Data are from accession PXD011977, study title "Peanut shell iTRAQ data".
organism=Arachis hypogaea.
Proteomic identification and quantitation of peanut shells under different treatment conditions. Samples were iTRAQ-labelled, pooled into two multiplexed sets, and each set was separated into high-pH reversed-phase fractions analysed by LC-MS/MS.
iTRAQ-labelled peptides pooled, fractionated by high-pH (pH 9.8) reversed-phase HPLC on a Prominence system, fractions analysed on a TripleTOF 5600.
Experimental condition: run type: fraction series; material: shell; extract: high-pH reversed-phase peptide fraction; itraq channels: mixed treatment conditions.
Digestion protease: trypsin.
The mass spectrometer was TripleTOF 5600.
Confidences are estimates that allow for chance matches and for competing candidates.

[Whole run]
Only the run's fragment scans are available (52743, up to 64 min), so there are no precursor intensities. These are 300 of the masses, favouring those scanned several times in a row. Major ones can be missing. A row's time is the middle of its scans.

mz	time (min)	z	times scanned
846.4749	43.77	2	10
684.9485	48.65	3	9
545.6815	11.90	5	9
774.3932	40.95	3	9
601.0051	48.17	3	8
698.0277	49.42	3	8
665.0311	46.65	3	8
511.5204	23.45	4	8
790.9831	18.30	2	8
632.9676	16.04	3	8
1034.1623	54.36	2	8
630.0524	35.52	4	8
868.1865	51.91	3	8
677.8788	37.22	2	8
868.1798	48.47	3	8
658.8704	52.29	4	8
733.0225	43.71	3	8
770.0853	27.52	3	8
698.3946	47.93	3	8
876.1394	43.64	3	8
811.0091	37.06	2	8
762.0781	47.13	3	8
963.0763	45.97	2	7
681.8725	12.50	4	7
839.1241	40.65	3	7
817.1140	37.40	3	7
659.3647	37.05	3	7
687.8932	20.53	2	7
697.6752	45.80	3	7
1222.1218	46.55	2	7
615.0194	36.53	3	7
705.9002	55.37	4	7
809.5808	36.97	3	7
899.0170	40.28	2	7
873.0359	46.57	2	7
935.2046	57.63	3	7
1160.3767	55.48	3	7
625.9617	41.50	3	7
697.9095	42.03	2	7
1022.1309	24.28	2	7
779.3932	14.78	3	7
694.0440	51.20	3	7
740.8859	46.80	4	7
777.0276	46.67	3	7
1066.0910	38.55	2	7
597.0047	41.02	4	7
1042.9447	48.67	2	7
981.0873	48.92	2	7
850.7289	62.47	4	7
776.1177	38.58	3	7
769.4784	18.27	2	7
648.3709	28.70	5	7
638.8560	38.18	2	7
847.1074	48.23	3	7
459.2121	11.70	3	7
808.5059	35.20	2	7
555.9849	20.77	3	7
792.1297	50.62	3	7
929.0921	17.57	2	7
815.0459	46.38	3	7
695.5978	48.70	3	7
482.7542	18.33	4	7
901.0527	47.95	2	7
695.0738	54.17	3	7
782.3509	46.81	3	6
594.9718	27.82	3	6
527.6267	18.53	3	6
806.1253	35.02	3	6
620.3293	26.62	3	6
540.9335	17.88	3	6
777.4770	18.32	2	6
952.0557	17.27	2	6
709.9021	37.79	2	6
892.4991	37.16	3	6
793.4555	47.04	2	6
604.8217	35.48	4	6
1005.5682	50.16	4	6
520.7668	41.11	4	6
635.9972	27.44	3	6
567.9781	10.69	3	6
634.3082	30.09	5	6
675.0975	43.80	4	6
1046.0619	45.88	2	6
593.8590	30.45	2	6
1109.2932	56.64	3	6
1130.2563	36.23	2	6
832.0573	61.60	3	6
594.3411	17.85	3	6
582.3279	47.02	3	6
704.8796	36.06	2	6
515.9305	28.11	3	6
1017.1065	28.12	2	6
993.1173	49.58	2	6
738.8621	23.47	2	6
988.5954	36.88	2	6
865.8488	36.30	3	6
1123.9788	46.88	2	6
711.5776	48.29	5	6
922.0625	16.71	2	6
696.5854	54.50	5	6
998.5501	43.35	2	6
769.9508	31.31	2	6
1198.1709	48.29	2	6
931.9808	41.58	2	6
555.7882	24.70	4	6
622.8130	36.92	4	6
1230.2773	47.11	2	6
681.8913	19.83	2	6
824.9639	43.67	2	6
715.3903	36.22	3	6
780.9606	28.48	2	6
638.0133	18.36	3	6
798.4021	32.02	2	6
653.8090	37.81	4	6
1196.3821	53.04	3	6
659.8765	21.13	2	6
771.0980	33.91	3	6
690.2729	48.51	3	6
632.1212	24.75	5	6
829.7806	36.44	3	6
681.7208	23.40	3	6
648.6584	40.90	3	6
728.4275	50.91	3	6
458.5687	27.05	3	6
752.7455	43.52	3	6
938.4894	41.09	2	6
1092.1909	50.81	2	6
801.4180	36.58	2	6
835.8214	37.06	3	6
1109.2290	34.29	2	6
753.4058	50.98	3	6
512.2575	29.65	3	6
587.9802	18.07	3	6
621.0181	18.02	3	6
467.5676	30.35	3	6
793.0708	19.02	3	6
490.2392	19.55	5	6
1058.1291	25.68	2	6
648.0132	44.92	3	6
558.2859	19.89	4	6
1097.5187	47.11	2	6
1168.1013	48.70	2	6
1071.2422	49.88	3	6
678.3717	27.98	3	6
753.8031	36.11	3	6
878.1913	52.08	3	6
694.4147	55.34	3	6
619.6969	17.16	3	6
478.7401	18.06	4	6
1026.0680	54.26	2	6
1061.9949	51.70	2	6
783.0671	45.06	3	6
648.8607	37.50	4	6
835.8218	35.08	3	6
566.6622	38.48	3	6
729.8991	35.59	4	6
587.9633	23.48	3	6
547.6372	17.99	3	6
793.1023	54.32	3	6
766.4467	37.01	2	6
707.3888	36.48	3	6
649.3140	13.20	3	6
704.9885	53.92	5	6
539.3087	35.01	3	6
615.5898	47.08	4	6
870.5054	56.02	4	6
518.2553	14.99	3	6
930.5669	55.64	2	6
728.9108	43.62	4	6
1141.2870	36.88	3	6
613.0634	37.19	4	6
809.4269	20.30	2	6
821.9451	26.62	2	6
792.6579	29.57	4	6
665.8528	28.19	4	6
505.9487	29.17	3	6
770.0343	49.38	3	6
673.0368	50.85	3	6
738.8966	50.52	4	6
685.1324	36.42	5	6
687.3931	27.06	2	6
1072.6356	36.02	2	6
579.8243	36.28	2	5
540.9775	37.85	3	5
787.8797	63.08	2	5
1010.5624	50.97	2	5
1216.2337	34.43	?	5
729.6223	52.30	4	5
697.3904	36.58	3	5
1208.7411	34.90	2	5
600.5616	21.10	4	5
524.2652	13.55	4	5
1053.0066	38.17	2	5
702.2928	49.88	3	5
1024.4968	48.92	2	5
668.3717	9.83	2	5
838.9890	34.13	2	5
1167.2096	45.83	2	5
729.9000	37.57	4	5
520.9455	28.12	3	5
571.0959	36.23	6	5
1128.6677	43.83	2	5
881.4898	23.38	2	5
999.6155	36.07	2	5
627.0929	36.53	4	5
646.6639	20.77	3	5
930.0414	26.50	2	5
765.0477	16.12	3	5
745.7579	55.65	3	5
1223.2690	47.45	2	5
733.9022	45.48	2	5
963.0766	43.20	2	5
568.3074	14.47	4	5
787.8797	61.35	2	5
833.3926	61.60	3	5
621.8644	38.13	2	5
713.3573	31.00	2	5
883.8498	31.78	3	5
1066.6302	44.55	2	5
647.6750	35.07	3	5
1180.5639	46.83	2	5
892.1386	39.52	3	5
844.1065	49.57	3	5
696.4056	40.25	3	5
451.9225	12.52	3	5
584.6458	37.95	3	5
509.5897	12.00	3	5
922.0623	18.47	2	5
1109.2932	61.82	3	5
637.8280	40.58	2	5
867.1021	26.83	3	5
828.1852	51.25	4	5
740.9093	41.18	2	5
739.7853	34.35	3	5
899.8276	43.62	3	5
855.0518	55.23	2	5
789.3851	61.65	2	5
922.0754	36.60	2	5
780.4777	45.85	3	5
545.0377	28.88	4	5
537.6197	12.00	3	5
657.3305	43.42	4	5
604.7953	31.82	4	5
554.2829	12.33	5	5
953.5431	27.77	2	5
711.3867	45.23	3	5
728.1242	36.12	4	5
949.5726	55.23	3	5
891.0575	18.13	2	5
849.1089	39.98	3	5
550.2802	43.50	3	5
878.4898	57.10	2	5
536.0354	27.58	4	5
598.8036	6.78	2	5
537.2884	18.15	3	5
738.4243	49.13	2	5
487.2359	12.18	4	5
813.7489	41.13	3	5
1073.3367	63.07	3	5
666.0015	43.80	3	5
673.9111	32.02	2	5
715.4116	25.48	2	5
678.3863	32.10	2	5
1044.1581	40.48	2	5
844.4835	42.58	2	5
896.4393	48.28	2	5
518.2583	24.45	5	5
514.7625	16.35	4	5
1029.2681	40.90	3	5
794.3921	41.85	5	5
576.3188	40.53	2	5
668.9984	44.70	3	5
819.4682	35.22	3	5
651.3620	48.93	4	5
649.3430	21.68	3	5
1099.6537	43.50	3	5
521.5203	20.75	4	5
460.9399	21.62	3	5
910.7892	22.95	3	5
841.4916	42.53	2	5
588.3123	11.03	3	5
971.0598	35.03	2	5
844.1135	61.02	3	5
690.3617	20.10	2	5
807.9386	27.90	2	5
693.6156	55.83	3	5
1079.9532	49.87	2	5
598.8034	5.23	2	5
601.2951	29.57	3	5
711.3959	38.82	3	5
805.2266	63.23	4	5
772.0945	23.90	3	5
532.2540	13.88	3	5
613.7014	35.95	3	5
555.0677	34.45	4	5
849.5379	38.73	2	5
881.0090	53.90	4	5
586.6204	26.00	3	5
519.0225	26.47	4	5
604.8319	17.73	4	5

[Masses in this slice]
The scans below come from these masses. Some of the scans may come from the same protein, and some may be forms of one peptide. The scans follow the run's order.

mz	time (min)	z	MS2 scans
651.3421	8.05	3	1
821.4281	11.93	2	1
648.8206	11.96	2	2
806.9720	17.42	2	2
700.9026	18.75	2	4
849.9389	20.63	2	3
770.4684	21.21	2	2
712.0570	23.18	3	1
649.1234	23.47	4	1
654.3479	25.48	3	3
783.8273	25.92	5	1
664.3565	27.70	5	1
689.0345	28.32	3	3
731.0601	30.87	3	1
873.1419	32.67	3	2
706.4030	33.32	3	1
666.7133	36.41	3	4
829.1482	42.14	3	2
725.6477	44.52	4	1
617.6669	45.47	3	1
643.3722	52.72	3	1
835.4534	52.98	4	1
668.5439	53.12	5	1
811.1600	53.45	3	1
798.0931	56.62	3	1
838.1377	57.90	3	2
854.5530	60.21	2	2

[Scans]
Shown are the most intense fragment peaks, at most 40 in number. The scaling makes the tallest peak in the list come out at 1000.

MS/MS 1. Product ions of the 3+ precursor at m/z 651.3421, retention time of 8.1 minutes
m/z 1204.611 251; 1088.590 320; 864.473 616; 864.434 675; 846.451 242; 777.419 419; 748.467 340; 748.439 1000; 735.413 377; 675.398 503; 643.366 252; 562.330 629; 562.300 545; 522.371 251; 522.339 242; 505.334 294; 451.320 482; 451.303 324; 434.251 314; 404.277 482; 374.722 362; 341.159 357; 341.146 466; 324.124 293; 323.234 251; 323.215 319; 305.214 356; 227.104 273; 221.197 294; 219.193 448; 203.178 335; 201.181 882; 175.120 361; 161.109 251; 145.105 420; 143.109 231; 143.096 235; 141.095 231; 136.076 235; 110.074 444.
Fragment ions:
y1 +K(itraq8): 451.32
y4 +PEA: 748.44
y4++: 374.72
y7 +PQD: 1088.59
b1 +(itraq8)-V: 404.28
b2 +T: 505.33
b4 +TE: 735.41
b5 +E: 864.47
b8 +PQD: 1204.61
b5-H2O: 846.45
internal PQD: 341.15
tag ion: 305.21
Candidate: (itraq8)-VTTEEPQDPEAK(itraq8)
Assignment confidence: very strong
Protein: MBD domain-containing protein (Ahy_A07g037392, A0A445CIM7)

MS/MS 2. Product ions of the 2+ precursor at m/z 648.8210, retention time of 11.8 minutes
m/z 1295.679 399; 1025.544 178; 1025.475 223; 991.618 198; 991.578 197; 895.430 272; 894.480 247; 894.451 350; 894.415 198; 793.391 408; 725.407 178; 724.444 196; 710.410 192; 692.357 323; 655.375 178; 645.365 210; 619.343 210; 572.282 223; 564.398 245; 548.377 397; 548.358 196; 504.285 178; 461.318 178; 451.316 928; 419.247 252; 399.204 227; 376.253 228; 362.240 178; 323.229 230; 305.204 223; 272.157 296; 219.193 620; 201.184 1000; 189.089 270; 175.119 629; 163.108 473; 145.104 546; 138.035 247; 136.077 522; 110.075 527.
Fragment ions:
y1 +R: 175.12
y4 +TLD: 504.29
y6 +ST: 692.36
y8 +TT: 894.45
y9 +M: 1025.48
b3 +SAL: 272.16
b8: 793.39
b9 +T: 894.42
Candidate: SALMTTSTTLDR
Assignment confidence: very strong
Protein: Subtilisin-like protease (Ahy_A04g020354, A0A445DHJ8)

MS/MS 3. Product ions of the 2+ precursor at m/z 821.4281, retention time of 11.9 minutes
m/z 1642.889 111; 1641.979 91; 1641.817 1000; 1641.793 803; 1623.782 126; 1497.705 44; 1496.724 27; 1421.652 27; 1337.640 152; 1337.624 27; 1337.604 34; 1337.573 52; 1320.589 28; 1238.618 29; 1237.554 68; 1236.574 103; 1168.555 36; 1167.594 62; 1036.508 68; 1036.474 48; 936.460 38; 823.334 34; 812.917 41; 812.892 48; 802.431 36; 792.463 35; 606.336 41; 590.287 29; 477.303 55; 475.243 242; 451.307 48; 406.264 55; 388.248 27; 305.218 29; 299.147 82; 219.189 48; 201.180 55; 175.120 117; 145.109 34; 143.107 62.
Fragment ions:
y1 +R: 175.12
y3 +YH: 475.24
y8: 1036.47
y10 +AE: 1236.57
b1 +(itraq8)-T: 406.26
b2 +A: 477.30
b3 +E: 606.34
b8: 1167.59
precursor-NH3++: 812.89
Candidate: (itraq8)-TAETLTMDYHR
Assignment confidence: very strong
Protein: UDP-glucuronate decarboxylase (Ahy_A02g005030, A0A445E5X8)

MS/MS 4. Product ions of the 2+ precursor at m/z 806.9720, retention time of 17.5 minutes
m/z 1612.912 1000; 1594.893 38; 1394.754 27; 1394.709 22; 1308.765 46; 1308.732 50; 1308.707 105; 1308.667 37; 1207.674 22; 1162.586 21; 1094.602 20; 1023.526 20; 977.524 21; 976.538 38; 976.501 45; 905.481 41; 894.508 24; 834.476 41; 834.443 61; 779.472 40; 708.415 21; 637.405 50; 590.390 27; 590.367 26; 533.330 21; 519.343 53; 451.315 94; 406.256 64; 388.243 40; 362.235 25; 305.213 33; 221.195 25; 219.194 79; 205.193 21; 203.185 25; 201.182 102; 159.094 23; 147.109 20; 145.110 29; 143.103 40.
Fragment ions:
y1 +K(itraq8): 451.32
y2 +W: 637.41
y4 +AA: 779.47
y5 +D: 894.51
y6 +E: 1023.53
y8 +LA: 1207.67
b1 +(itraq8)-T: 406.26
b2 +L: 519.34
b3 +A: 590.39
b5 +ED: 834.44
b6 +A: 905.48
b7 +A: 976.54
b8 +W: 1162.59
precursor: 1612.91
imm W: 159.09
tag ion: 305.21
Candidate: (itraq8)-TLAEDAAWK(itraq8)
Assignment confidence: very strong
Protein: NAD-dependent epimerase/dehydratase domain-containing protein (Ahy_B03g067636, A0A445A7B5)

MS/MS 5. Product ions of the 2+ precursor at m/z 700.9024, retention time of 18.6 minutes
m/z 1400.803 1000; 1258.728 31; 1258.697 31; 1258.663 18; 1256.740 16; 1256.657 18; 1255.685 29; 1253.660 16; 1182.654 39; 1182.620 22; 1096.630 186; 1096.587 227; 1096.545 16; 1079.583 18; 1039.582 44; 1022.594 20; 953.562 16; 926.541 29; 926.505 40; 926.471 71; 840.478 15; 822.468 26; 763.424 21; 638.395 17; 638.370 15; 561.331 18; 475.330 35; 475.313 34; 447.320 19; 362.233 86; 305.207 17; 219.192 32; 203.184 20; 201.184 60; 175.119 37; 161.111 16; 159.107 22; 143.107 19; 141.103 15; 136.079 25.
Fragment ions:
y1 +R: 175.12
y5: 561.33
y7 +TT: 763.42
y8 +Y: 926.51
y9 +I: 1039.58
b1 +(itraq8)-G: 362.23
b2 +I: 475.31
b3 +Y: 638.37
b5 +TT: 840.48
b6 +L: 953.56
b5-H2O: 822.47
b7-H2O: 1022.59
a2: 447.32
precursor: 1400.80
Candidate: (itraq8)-GIYTTLSVSR
Assignment confidence: very strong
Protein: Hcy-binding domain-containing protein (Ahy_A06g026462, A0A445CKI1)

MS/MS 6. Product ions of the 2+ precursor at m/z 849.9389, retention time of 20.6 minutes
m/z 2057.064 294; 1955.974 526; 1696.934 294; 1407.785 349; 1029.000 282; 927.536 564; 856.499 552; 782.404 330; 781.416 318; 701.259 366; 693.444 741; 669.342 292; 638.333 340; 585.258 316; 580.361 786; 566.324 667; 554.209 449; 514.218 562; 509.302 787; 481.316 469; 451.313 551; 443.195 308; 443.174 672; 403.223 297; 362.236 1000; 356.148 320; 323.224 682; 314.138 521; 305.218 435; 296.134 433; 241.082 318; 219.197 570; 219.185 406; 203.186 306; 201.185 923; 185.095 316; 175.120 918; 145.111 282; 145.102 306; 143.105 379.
Fragment ions:
y1 +K(itraq8): 451.31
y2 +E: 580.36
y3 +I: 693.44
y4 +Y: 856.50
y5 +A: 927.54
b3 +(ac)-TDP: 356.15
b4 +S: 443.17
b6 +EE: 701.26
b2-H2O: 241.08
b5-H2O: 554.21
Candidate: (ac)-TDPSEEAAYIEK(itraq8)
Assignment confidence: very strong
Protein: Apoptosis inhibitor 5 (Ahy_A03g011478, A0A445DQT5)

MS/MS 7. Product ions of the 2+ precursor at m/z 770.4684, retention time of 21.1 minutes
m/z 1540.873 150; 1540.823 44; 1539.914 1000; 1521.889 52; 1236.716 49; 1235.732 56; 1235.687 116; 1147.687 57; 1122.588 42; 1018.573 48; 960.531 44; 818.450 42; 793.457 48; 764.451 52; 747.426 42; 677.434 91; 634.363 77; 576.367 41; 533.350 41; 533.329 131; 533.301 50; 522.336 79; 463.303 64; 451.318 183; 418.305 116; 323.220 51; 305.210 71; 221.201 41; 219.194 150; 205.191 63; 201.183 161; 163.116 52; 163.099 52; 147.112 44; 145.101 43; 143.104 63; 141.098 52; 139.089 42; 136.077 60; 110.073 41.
Fragment ions:
y1 +K(itraq8): 451.32
y5: 793.46
b2 +(itraq8)-LD: 533.33
b3 +T: 634.36
b7: 1018.57
precursor: 1539.91
tag ion: 305.21
Candidate: (itraq8)-LDTLAAEAK(itraq8)
Assignment confidence: strong
Protein: Succinate dehydrogenase subunit 6, mitochondrial (Ahy_B04g070785, A0A444ZJ86)

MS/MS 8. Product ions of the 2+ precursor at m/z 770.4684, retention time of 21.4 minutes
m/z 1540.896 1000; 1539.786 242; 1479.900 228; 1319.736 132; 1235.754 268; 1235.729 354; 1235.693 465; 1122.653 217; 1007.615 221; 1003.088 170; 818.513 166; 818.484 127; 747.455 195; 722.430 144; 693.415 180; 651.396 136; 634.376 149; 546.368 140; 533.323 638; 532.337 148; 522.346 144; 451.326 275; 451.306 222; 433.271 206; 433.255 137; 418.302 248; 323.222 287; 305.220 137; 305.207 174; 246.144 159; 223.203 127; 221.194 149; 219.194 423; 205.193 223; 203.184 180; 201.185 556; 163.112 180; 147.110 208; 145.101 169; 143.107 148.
The same precursor as scan 7 and at about the same time. Shared peaks include that scan's b2, b3 and y1.
Fragment ions:
y1 +K(itraq8): 451.33
y2 +A: 522.35
y3 +E: 651.40
y4 +A: 722.43
y7 +TLA: 1007.62
b1 +(itraq8)-L: 418.30
b2 +D: 533.32
b3 +T: 634.38
b4 +L: 747.46
b5 +A: 818.48
Candidate: (itraq8)-LDTLAAEAK(itraq8)
Assignment confidence: very strong
Protein: Succinate dehydrogenase subunit 6, mitochondrial (Ahy_B04g070785, A0A444ZJ86)

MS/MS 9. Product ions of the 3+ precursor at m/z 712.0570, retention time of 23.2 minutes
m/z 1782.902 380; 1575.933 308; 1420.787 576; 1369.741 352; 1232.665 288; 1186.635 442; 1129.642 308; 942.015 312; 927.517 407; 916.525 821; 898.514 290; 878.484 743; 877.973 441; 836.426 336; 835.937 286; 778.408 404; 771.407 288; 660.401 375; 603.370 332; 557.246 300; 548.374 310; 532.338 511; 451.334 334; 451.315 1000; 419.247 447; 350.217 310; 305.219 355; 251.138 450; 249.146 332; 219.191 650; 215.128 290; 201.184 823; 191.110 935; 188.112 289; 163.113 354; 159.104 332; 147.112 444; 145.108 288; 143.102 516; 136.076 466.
Fragment ions:
y8: 916.53
y11 +GGV: 1129.64
y12 +G: 1186.64
b2 +(itraq8)-GG: 419.25
b3 +L: 532.34
b4 +A: 603.37
y8-H2O: 898.51
y18-H2O++: 877.97
Candidate: (itraq8)-GGLATPM(ox)GGGVSSLNVQLR
Assignment confidence: strong
Protein: Isopropylmalate dehydrogenase-like domain-containing protein (Ahy_Scaffold1g107188, A0A444WUX6)

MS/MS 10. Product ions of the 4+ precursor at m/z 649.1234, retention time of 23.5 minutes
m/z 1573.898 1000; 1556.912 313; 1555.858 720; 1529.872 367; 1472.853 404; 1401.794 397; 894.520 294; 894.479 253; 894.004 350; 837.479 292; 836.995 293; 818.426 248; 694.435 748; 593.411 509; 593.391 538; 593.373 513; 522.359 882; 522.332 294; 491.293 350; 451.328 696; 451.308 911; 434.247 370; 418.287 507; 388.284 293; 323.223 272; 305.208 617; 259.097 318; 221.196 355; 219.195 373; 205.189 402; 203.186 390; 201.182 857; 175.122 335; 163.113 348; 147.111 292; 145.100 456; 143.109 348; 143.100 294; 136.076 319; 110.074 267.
Fragment ions:
y2 +AK(itraq8): 522.36
y3 +A: 593.39
y4 +T: 694.44
b10: 1401.79
b11 +A: 1472.85
b12 +T: 1573.90
b13++ +V: 837.00
b14++ +N: 894.00
y14-NH3++: 837.48
b12-H2O: 1555.86
Candidate: (itraq8)-LLESRPQVSSATVNLTAAK(itraq8)
Assignment confidence: strong
Protein: HMA domain-containing protein (Ahy_A10g050815, A0A445BAH9)

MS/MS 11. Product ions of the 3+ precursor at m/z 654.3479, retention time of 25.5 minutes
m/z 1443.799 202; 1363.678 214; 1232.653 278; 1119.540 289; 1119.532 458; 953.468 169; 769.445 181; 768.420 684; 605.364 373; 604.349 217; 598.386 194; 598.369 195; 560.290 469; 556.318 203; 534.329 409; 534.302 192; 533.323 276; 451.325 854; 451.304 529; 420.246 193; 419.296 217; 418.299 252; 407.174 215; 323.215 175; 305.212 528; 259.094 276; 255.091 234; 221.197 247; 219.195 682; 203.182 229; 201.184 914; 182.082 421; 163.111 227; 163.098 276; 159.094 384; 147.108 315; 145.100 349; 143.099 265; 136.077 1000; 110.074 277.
Fragment ions:
y1 +K(itraq8): 451.33
y2 +F: 598.39
b1 +(itraq8)-D: 420.25
b7: 1119.54
b7++: 560.29
b8 +I: 1232.65
b9 +M: 1363.68
a3: 605.36
Candidate: (itraq8)-DRGELEDIMFK(itraq8)
Assignment confidence: very strong
Protein: Uncharacterized protein (Ahy_A08g037583, A0A445BRA4)

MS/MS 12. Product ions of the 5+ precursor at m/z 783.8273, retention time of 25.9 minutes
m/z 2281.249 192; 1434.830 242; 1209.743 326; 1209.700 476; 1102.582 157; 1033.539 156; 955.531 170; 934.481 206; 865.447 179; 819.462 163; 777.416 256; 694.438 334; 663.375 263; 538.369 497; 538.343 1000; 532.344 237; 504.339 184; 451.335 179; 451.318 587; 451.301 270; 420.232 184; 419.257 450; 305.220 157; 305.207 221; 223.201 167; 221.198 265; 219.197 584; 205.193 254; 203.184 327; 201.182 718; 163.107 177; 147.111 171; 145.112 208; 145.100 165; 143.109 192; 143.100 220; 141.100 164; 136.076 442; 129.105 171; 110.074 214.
Fragment ions:
y1 +K(itraq8): 451.32
y2 +S: 538.34
y4 +GV: 694.44
b1 +(itraq8)-N: 419.26
b2 +L: 532.34
b3 +M: 663.38
b4 +N: 777.42
b5 +K(itraq8): 1209.74
b7 +PQ: 1434.83
b12++: 955.53
b16: 2281.25
y10-NH3: 1209.70
a2: 504.34
imm Y: 136.08
Candidate: (itraq8)-NLMNK(itraq8)PQGTETSSGLNYTSGSAIGGFGVSK(itraq8)
Assignment confidence: strong
Protein: 2-alkenal reductase (NADP(+)-dependent) (Ahy_B09g095472, A0A444XES3)

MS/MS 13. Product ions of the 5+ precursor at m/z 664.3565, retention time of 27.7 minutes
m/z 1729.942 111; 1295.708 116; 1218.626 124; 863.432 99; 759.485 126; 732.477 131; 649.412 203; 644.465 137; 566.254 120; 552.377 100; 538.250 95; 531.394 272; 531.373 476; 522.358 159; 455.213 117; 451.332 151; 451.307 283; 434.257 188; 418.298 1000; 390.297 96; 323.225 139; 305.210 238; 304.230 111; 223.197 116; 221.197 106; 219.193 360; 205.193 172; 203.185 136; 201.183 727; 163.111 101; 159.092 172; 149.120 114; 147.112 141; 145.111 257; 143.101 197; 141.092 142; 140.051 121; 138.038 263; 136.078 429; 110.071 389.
Fragment ions:
y1 +K(itraq8): 451.31
y2 +T: 552.38
y3 +P: 649.41
y12: 1729.94
b1 +(itraq8)-I: 418.30
b2 +I: 531.37
b3 +I: 644.47
b4 +D: 759.49
a1: 390.30
imm H: 110.07
imm Y: 136.08
imm W: 159.09
tag ion: 305.21
Candidate: (itraq8)-IIIDTYGGWGAHGGGAFSGK(itraq8)DPTK(itraq8)
Assignment confidence: strong
Protein: S-adenosylmethionine synthase (Ahy_B06g080772, A0A444YIX8)

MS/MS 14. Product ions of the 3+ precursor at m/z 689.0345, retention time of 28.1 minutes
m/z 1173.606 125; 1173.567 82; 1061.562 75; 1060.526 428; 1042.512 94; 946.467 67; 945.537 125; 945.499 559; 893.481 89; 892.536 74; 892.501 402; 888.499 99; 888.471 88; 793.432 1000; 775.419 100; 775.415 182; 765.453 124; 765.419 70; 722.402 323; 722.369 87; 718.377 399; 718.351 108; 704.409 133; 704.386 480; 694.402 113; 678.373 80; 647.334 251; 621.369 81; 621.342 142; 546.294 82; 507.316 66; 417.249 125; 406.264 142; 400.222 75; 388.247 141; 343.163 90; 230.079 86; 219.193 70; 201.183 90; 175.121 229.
Fragment ions:
y1 +R: 175.12
y3 +LE: 417.25
y4 +E: 546.29
y5 +T: 647.33
y6 +A: 718.38
y8 +GL: 888.47
y9 +G: 945.50
y10 +D: 1060.53
y11 +I: 1173.61
b1 +(itraq8)-T: 406.26
b2 +T: 507.32
b4 +GG: 621.34
b5 +T: 722.40
b6 +A: 793.43
b7 +V: 892.50
y3-NH3: 400.22
y10-H2O: 1042.51
b5-H2O: 704.39
b6-H2O: 775.42
a5: 694.40
internal DGG: 230.08
internal IDGG: 343.16
Candidate: (itraq8)-TTGGTAVIDGGLATELER
Assignment confidence: very strong
Protein: Hcy-binding domain-containing protein (Ahy_A06g026462, A0A445CKI1)

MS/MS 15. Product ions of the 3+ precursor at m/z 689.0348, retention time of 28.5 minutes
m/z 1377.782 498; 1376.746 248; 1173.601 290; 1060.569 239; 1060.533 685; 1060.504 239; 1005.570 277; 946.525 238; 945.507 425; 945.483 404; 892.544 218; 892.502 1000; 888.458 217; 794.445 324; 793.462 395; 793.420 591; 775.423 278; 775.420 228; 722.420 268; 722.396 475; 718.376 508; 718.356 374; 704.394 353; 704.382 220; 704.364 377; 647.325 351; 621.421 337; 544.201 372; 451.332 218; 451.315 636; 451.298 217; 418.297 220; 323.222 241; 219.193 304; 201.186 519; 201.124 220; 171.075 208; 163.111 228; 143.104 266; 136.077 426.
Same precursor as scan 14 and at about the same time. Shared peaks include that scan's b5, b7, y5, y6, y9, y10 and y11.
Fragment ions:
y5: 647.33
y6 +A: 718.38
y9 +GGL: 945.51
y10 +D: 1060.53
y11 +I: 1173.60
b5: 722.40
b7 +AV: 892.50
b8 +I: 1005.57
b5-H2O: 704.39
b6-H2O: 775.42
Candidate: (itraq8)-TTGGTAVIDGGLATELER
Assignment confidence: strong
Protein: Hcy-binding domain-containing protein (Ahy_A06g026462, A0A445CKI1)

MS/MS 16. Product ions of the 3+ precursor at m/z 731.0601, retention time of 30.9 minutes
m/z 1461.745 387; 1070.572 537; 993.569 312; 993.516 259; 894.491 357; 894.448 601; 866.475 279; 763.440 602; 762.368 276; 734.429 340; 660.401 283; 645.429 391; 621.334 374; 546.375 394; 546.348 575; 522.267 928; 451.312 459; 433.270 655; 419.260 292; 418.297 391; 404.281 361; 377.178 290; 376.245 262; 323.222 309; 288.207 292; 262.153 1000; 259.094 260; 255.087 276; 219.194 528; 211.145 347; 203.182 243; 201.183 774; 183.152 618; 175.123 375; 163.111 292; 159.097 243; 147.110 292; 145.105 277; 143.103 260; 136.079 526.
Fragment ions:
y2 +SR: 262.15
y3 +N(deam): 377.18
y10: 1070.57
b1 +(itraq8)-L: 418.30
b6: 763.44
b8 +MV: 993.52
Candidate: (itraq8)-LGGSSGMVQPLVSPLSN(deam)SR
Assignment confidence: weak
Protein: CCR4-NOT transcription complex subunit (Ahy_A01g000153, A0A445EJJ1), if the peptide is right

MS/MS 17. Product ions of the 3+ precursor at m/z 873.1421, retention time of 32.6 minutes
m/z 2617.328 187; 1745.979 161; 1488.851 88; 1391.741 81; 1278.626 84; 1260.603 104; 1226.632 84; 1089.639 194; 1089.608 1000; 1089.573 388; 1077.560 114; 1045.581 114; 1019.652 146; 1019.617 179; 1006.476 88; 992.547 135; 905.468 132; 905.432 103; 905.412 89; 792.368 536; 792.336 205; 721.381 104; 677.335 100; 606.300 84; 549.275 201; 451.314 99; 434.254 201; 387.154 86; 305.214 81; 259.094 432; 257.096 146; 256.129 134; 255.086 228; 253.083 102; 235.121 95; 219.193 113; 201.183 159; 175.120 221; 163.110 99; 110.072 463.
Fragment ions:
y1 +R: 175.12
y9: 992.55
y10 +P: 1089.61
b1 +(itraq8)-E: 434.25
b2 +D: 549.28
b3 +G: 606.30
b4 +A: 677.34
b5 +D: 792.37
b6 +I: 905.47
b10: 1278.63
b10-H2O: 1260.60
internal HP: 235.12
internal PGT: 256.13
imm H: 110.07
tag ion: 305.21
Candidate: (itraq8)-EDGADITANSLHPGTIATNLFR
Assignment confidence: strong
Protein: Short-chain dehydrogenase TIC 32 (Ahy_A09g042502, A0A445BG39)

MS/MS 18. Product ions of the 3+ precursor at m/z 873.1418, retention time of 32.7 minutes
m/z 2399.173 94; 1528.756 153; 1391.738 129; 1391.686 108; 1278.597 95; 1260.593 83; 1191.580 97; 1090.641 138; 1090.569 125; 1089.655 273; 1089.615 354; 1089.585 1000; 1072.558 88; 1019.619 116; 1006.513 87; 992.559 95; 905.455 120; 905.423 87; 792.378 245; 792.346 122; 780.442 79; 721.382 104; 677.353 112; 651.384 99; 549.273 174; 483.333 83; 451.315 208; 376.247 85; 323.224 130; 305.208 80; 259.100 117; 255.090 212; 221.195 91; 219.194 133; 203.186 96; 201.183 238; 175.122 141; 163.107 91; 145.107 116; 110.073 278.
Same precursor as scan 17 and at about the same time. The peaks in common include scan 17's b2, b5, b6, y1, y9 and y10.
Fragment ions:
y1 +R: 175.12
y9: 992.56
y10 +P: 1089.62
b2 +(itraq8)-ED: 549.27
b4 +GA: 677.35
b5 +D: 792.38
b6 +I: 905.46
b7 +T: 1006.51
b9 +AN: 1191.58
b10 +S: 1278.60
b11 +L: 1391.69
b12 +H: 1528.76
y10-NH3: 1072.56
b10-H2O: 1260.59
imm H: 110.07
Candidate: (itraq8)-EDGADITANSLHPGTIATNLFR
Assignment confidence: very strong
Protein: Short-chain dehydrogenase TIC 32 (Ahy_A09g042502, A0A445BG39)

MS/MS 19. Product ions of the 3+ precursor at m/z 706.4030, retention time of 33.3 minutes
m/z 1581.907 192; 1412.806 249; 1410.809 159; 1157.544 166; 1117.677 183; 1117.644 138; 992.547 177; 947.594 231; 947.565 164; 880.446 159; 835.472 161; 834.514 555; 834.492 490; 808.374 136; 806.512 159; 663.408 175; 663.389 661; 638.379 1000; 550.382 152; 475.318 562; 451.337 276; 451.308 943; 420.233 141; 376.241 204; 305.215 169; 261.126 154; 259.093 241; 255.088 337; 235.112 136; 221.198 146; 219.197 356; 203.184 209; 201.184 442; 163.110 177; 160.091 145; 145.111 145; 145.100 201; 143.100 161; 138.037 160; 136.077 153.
Fragment ions:
y1 +K(itraq8): 451.31
y3 +PD: 663.39
y5 +AT: 835.47
b1 +(itraq8)-A: 376.24
b2 +V: 475.32
b3 +Y: 638.38
b5 +PV: 834.49
b6 +L: 947.59
b8-H2O: 1117.64
imm Y: 136.08
Candidate: (itraq8)-AVYPVLTSFATPDK(itraq8)
Assignment confidence: strong
Protein: Sec23/Sec24 trunk domain-containing protein (Ahy_B03g068661, A0A445AAG1)

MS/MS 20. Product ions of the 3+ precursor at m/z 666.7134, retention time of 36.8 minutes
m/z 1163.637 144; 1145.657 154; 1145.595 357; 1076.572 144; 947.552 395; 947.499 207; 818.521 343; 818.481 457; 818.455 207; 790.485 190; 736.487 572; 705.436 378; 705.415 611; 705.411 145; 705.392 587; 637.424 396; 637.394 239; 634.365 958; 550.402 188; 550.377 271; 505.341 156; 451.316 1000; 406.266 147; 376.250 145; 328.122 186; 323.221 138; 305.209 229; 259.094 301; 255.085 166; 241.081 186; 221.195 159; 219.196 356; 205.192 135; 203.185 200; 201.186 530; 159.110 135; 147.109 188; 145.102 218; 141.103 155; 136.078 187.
Fragment ions:
y1 +K(itraq8): 451.32
y2 +V: 550.38
y3 +S: 637.42
y4 +V: 736.49
b1 +(itraq8)-T: 406.27
b3 +VE: 634.37
b4 +A: 705.41
b5 +I: 818.48
b6 +E: 947.55
b7 +E: 1076.57
y5-NH3: 818.52
y8-NH3: 1163.64
b8-H2O: 1145.60
internal EE-H2O: 241.08
internal EE: 259.09
Candidate: (itraq8)-TVEAIEESVVSVK(itraq8)
Assignment confidence: very strong
Protein: Patellin-3 (Ahy_A03g015856, A0A445E1H1)

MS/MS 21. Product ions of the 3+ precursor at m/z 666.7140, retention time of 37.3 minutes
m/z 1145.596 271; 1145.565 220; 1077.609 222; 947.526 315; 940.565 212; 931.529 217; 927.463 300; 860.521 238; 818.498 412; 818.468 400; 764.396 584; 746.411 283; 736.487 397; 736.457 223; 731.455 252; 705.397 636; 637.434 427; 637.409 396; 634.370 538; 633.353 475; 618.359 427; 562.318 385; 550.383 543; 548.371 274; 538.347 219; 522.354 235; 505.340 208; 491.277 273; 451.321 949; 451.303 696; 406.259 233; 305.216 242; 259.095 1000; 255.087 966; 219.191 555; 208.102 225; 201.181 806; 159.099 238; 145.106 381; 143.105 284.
Same precursor as scan 20. Shared peaks include that scan's b1, b3, b4, b5, y1, y2, y3 and y4.
Fragment ions:
y1 +K(itraq8): 451.32
y2 +V: 550.38
y3 +S: 637.41
y4 +V: 736.49
b1 +(itraq8)-T: 406.26
b3 +VE: 634.37
b4 +A: 705.40
b5 +I: 818.50
b6 +E: 947.53
b8-H2O: 1145.60
Candidate: (itraq8)-TVEAIEESVVSVK(itraq8)
Assignment confidence: very strong
Protein: Patellin-3 (Ahy_A03g015856, A0A445E1H1)

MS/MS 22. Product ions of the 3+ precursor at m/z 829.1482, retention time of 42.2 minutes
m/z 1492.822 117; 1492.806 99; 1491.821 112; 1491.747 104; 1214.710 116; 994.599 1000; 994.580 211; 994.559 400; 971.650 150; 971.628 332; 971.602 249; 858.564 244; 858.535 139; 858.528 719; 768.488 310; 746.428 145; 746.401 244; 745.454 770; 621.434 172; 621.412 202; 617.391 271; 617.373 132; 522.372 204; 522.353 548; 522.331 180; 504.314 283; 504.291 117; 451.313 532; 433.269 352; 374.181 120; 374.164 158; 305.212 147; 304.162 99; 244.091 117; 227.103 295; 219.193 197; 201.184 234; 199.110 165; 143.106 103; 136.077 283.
Fragment ions:
y1 +K(itraq8): 451.31
y2 +A: 522.35
y3 +V: 621.43
y4 +F: 768.49
y6 +PE: 994.58
b1 +(itraq8)-Q: 433.27
b2 +A: 504.31
b3 +L: 617.39
b4 +Q: 745.45
b5 +L: 858.54
b6 +L: 971.63
b8 +QD: 1214.71
b10 +NY: 1491.82
internal PE-CO: 199.11
internal PE: 227.10
internal QD: 244.09
imm Y: 136.08
tag ion: 305.21
b10 isotope: 1492.82
Candidate: (itraq8)-QALQLLQDNYPEFVAK(itraq8)
Assignment confidence: very strong
Protein: Patellin-3 (Ahy_A03g015856, A0A445E1H1)

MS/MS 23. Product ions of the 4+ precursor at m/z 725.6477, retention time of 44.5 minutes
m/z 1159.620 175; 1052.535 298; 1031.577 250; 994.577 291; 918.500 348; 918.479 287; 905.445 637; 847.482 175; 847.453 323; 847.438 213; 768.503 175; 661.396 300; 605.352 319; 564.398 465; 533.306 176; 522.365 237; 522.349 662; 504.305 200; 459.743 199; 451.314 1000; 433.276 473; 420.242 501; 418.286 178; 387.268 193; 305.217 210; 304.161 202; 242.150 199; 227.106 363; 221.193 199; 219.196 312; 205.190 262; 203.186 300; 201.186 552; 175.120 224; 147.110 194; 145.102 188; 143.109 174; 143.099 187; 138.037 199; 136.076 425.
Relative to scan 22, the neutral mass is about 414.14 Da heavier. Recurring here: that scan's b1, b2, y1, y2, y4 and y6.
Fragment ions:
y1 +K(itraq8): 451.31
y2 +A: 522.35
y4 +FV: 768.50
y6 +PE: 994.58
b1 +(itraq8)-Q: 433.28
b2 +A: 504.31
b3 +T: 605.35
b5 +NQ: 847.45
b6 +A: 918.50
b7 +L: 1031.58
b8 +Q: 1159.62
imm Y: 136.08
Candidate: (itraq8)-QATNQALQLLQDNYPEFVAK(itraq8)
Assignment confidence: very strong
Protein: Patellin-3 (Ahy_A03g015856, A0A445E1H1)

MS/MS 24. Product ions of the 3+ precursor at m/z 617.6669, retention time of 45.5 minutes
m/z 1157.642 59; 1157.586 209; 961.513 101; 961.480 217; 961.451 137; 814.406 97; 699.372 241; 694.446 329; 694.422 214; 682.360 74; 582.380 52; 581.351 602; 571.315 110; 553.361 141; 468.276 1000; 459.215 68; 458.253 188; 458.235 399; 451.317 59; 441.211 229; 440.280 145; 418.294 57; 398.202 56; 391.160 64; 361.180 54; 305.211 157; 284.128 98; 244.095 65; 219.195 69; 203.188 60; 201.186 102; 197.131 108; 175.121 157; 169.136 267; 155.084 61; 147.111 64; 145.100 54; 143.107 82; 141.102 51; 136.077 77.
Fragment ions:
y1 +R: 175.12
y3 +GE: 361.18
y4 +P: 458.24
y5 +L: 571.32
y6 +Q: 699.37
y7 +D: 814.41
y8 +F: 961.48
y10 +PV: 1157.59
b1 +(itraq8)-Y: 468.28
b2 +I: 581.35
b3 +I: 694.45
y4-NH3: 441.21
y6-NH3: 682.36
a1: 440.28
a2: 553.36
internal FDQ: 391.16
imm Y: 136.08
tag ion: 305.21
Candidate: (itraq8)-YIIPVFDQLPGER
Assignment confidence: very strong
Protein: Apoptosis inhibitor 5 (Ahy_A03g011478, A0A445DQT5)

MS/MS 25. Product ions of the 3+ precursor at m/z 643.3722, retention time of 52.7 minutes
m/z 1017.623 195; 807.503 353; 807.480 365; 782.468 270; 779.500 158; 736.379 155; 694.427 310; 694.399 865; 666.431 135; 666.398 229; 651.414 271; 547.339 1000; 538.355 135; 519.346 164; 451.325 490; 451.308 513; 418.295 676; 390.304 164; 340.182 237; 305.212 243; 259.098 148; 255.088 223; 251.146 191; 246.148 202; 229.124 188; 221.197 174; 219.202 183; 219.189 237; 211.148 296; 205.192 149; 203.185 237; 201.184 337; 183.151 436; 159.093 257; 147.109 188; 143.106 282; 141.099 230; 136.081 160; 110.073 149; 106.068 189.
Fragment ions:
y1 +K(itraq8): 451.33
y4 +MSL: 782.47
b1 +(itraq8)-L: 418.30
b2 +E: 547.34
b3 +F: 694.40
b4 +I: 807.50
b6 +PL: 1017.62
a1: 390.30
a2: 519.35
internal PLE: 340.18
tag ion: 305.21
Candidate: (itraq8)-LEFIPLEMSLK(itraq8)
Assignment confidence: very strong
Protein: a variant or close relative of NAD-dependent epimerase/dehydratase domain-containing protein (Ahy_B03g067636, A0A445A7B5)

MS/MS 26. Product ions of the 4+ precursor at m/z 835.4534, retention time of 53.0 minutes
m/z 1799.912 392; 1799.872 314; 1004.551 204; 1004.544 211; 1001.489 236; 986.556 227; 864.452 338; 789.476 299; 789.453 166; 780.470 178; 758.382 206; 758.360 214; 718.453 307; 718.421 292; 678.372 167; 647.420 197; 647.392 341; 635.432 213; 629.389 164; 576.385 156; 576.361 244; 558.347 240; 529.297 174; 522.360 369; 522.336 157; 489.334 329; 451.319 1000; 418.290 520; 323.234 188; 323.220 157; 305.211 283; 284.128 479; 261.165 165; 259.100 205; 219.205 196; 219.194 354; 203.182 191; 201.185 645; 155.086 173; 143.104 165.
Fragment ions:
y1 +K(itraq8): 451.32
y2 +A: 522.36
y3 +L: 635.43
b1 +(itraq8)-L: 418.29
b3 +ME: 678.37
b5 +GE: 864.45
b6 +H: 1001.49
b11++: 758.38
b14 +LGN: 1799.91
tag ion: 305.21
Candidate: (itraq8)-LMEGEHVGPFNLGNPGEFTMLELAK(itraq8)
Assignment confidence: strong
Protein: UDP-glucuronate decarboxylase (Ahy_A02g005030, A0A445E5X8)

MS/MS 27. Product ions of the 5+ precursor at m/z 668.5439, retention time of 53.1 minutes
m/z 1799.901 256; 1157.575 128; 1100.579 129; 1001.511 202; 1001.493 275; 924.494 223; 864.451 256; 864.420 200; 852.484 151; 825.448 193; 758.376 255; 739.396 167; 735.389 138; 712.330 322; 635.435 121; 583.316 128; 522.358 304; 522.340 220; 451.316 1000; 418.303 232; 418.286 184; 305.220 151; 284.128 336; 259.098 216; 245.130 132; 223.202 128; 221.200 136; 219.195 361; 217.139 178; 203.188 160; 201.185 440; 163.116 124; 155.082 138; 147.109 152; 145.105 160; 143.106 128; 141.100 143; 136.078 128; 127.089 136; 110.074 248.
The same neutral mass as scan 26, at another charge and at about the same time. The peaks in common include scan 26's b5, b6, b11++, b14, y1, y2 and y3.
Fragment ions:
y1 +K(itraq8): 451.32
y2 +A: 522.36
y3 +L: 635.44
b1 +(itraq8)-L: 418.30
b4 +MEG: 735.39
b5 +E: 864.45
b6 +H: 1001.51
b7 +V: 1100.58
b8 +G: 1157.58
b11++ +PFN: 758.38
b14 +LGN: 1799.90
imm H: 110.07
Candidate: (itraq8)-LMEGEHVGPFNLGNPGEFTMLELAK(itraq8)
Assignment confidence: strong
Protein: UDP-glucuronate decarboxylase (Ahy_A02g005030, A0A445E5X8)

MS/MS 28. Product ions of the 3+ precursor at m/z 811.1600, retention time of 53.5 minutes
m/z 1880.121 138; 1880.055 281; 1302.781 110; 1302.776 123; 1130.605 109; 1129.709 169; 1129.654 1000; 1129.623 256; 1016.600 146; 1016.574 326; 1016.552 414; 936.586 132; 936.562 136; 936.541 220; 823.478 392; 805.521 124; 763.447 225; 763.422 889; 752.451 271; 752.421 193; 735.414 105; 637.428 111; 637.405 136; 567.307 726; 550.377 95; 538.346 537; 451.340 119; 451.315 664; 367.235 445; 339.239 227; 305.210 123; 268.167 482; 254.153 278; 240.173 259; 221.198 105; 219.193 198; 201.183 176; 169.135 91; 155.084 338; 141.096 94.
Fragment ions:
y1 +K(itraq8): 451.32
y2 +S: 538.35
y3 +V: 637.43
y4 +D: 752.45
y5 +A: 823.48
y6 +I: 936.56
y10: 1302.78
b2 +(itraq8)-FD: 567.31
b4 +PV: 763.42
b7 +PVG: 1016.57
b8 +I: 1129.65
y4-NH3: 735.41
internal PVGI: 367.24
tag ion: 305.21
Candidate: (itraq8)-FDPVPVGIPGIVIADVSK(itraq8)
Assignment confidence: very strong
Protein: Subtilisin-like protease (Ahy_A04g020354, A0A445DHJ8)

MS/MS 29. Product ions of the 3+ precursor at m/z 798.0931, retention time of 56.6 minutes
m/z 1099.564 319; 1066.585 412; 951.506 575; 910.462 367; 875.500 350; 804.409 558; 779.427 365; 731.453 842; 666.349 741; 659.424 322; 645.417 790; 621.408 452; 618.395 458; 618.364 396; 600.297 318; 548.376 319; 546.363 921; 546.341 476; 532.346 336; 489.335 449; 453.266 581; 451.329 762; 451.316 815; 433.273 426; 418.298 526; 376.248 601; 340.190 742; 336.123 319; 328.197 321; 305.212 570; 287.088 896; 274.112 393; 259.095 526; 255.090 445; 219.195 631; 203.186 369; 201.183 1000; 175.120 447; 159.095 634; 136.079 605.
Fragment ions:
y1 +R: 175.12
y5: 666.35
y6 +L: 779.43
b1 +(itraq8)-L: 418.30
b2 +A: 489.34
b3 +E: 618.36
b4 +I: 731.45
b7 +YGD: 1066.59
tag ion: 305.21
Candidate: (itraq8)-LAEIYGDEVTSMLTVQYR
Assignment confidence: strong
Protein: DNA helicase (Ahy_A06g026736, A0A445CLH4)

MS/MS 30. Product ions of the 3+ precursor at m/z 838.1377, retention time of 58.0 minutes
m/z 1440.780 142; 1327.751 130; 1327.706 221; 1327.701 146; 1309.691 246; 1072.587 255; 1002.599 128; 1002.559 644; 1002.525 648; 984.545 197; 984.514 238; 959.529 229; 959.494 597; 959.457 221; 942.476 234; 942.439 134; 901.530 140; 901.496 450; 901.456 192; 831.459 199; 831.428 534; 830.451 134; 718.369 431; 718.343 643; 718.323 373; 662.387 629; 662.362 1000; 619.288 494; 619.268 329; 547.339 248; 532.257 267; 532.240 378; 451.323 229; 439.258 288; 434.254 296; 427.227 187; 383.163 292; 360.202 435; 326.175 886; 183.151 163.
Fragment ions:
y3 +ANR: 360.20
y5 +GD: 532.24
y6 +S: 619.29
y7 +V: 718.34
y8 +I: 831.43
y9 +Q: 959.49
y10 +L: 1072.59
b1 +(itraq8)-E: 434.25
b2 +L: 547.34
b3 +D: 662.36
b5 +PA: 830.45
b6 +A: 901.50
b7 +T: 1002.53
b10 +PLD: 1327.71
b11 +L: 1440.78
y9-NH3: 942.48
b7-H2O: 984.55
b10-H2O: 1309.69
Candidate: (itraq8)-ELDPAATPLDLLQIVSGDANR
Assignment confidence: very strong
Protein: J domain-containing protein (Ahy_A08g038055, A0A445BSS0)

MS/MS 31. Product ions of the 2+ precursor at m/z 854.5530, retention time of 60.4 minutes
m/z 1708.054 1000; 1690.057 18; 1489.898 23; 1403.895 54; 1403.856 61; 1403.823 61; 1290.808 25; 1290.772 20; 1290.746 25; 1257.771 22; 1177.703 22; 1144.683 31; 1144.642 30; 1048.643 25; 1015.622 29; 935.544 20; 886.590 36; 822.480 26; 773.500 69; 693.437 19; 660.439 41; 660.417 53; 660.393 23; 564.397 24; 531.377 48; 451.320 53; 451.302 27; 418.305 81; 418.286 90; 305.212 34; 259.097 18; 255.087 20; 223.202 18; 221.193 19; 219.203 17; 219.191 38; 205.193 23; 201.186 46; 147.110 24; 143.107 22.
Fragment ions:
y1 +K(itraq8): 451.32
y2 +L: 564.40
y3 +E: 693.44
y4 +E: 822.48
y6 +LL: 1048.64
y7 +E: 1177.70
y8 +L: 1290.77
b1 +(itraq8)-L: 418.29
b2 +L: 531.38
b3 +E: 660.42
b4 +L: 773.50
b5 +L: 886.59
b6 +E: 1015.62
b7 +E: 1144.68
b8 +L: 1257.77
precursor: 1708.05
tag ion: 305.21
Candidate: (itraq8)-LLELLEELK(itraq8)
Assignment confidence: very strong
Protein: DNA replication licensing factor MCM4 (Ahy_A03g016326, A0A445E2W4)

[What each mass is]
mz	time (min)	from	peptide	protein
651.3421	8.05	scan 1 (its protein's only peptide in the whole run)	(itraq8)-VTTEEPQDPEAK(itraq8)	MBD domain-containing protein (A0A445CIM7) (rests on one peptide)
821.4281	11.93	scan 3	(itraq8)-TAETLTMDYHR	UDP-glucuronate decarboxylase (A0A445E5X8)
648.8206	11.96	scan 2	SALMTTSTTLDR	Subtilisin-like protease (A0A445DHJ8)
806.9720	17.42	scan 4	(itraq8)-TLAEDAAWK(itraq8)	NAD-dependent epimerase/dehydratase domain-containing protein (A0A445A7B5)
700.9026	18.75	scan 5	(itraq8)-GIYTTLSVSR	Hcy-binding domain-containing protein (A0A445CKI1)
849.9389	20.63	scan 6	(ac)-TDPSEEAAYIEK(itraq8)	Apoptosis inhibitor 5 (A0A445DQT5)
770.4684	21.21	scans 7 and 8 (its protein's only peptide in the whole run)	(itraq8)-LDTLAAEAK(itraq8)	Succinate dehydrogenase subunit 6, mitochondrial (A0A444ZJ86) (rests on one peptide)
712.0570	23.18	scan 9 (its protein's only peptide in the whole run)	(itraq8)-GGLATPM(ox)GGGVSSLNVQLR	Isopropylmalate dehydrogenase-like domain-containing protein (A0A444WUX6) (rests on one peptide)
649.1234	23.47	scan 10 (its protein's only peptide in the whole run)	(itraq8)-LLESRPQVSSATVNLTAAK(itraq8)	HMA domain-containing protein (A0A445BAH9) (rests on one peptide)
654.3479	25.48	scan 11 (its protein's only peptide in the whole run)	(itraq8)-DRGELEDIMFK(itraq8)	Uncharacterized protein (A0A445BRA4) (rests on one peptide)
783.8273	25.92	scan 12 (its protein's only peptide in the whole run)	(itraq8)-NLMNK(itraq8)PQGTETSSGLNYTSGSAIGGFGVSK(itraq8)	2-alkenal reductase (NADP(+)-dependent) (A0A444XES3) (rests on one peptide)
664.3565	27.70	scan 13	(itraq8)-IIIDTYGGWGAHGGGAFSGK(itraq8)DPTK(itraq8)	S-adenosylmethionine synthase (A0A444YIX8)
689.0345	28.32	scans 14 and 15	(itraq8)-TTGGTAVIDGGLATELER	Hcy-binding domain-containing protein (A0A445CKI1)
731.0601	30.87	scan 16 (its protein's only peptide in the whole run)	(itraq8)-LGGSSGMVQPLVSPLSN(deam)SR (uncertain)	CCR4-NOT transcription complex subunit (A0A445EJJ1), if the peptide is right (rests on one peptide)
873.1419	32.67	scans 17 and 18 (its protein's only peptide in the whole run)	(itraq8)-EDGADITANSLHPGTIATNLFR	Short-chain dehydrogenase TIC 32 (A0A445BG39) (rests on one peptide)
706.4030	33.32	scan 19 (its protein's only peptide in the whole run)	(itraq8)-AVYPVLTSFATPDK(itraq8)	Sec23/Sec24 trunk domain-containing protein (A0A445AAG1) (rests on one peptide)
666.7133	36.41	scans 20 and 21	(itraq8)-TVEAIEESVVSVK(itraq8)	Patellin-3 (A0A445E1H1)
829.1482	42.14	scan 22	(itraq8)-QALQLLQDNYPEFVAK(itraq8)	Patellin-3 (A0A445E1H1)
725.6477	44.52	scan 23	(itraq8)-QATNQALQLLQDNYPEFVAK(itraq8)	Patellin-3 (A0A445E1H1)
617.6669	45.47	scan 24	(itraq8)-YIIPVFDQLPGER	Apoptosis inhibitor 5 (A0A445DQT5)
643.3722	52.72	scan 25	(itraq8)-LEFIPLEMSLK(itraq8)	a variant or close relative of NAD-dependent epimerase/dehydratase domain-containing protein (A0A445A7B5)
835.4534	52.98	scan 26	(itraq8)-LMEGEHVGPFNLGNPGEFTMLELAK(itraq8)	UDP-glucuronate decarboxylase (A0A445E5X8)
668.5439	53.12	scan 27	(itraq8)-LMEGEHVGPFNLGNPGEFTMLELAK(itraq8)	UDP-glucuronate decarboxylase (A0A445E5X8)
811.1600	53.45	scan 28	(itraq8)-FDPVPVGIPGIVIADVSK(itraq8)	Subtilisin-like protease (A0A445DHJ8)
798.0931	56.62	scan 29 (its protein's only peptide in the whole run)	(itraq8)-LAEIYGDEVTSMLTVQYR	DNA helicase (A0A445CLH4) (rests on one peptide)
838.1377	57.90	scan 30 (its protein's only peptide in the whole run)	(itraq8)-ELDPAATPLDLLQIVSGDANR	J domain-containing protein (A0A445BSS0) (rests on one peptide)
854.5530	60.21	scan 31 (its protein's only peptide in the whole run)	(itraq8)-LLELLEELK(itraq8)	DNA replication licensing factor MCM4 (A0A445E2W4) (rests on one peptide)

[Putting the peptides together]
- Scans 2 and 28: 2 peptides of Subtilisin-like protease (Ahy_A04g020354, A0A445DHJ8). These scans cover residues 552-569 and 698-709 of its 890 residues.
- Scans 3, 26 and 27: 2 peptides of UDP-glucuronate decarboxylase (Ahy_A02g005030, A0A445E5X8). These scans cover residues 259-269 and 334-358 of its 428 residues.
- Scans 4 and 25: 2 peptides of NAD-dependent epimerase/dehydratase domain-containing protein (Ahy_B03g067636, A0A445A7B5) or of its close relatives.
- Scans 5, 14 and 15: 2 peptides of Hcy-binding domain-containing protein (Ahy_A06g026462, A0A445CKI1). These scans cover residues 12-29 and 322-331 of its 352 residues.
- Scans 6 and 24: 2 peptides of Apoptosis inhibitor 5 (Ahy_A03g011478, A0A445DQT5). These scans cover residues 2-13 and 283-295 of its 559 residues.
- Scans 20, 21, 22 and 23: 3 peptides of Patellin-3 (Ahy_A03g015856, A0A445E1H1). These scans cover residues 237-249 and 429-448 of its 622 residues.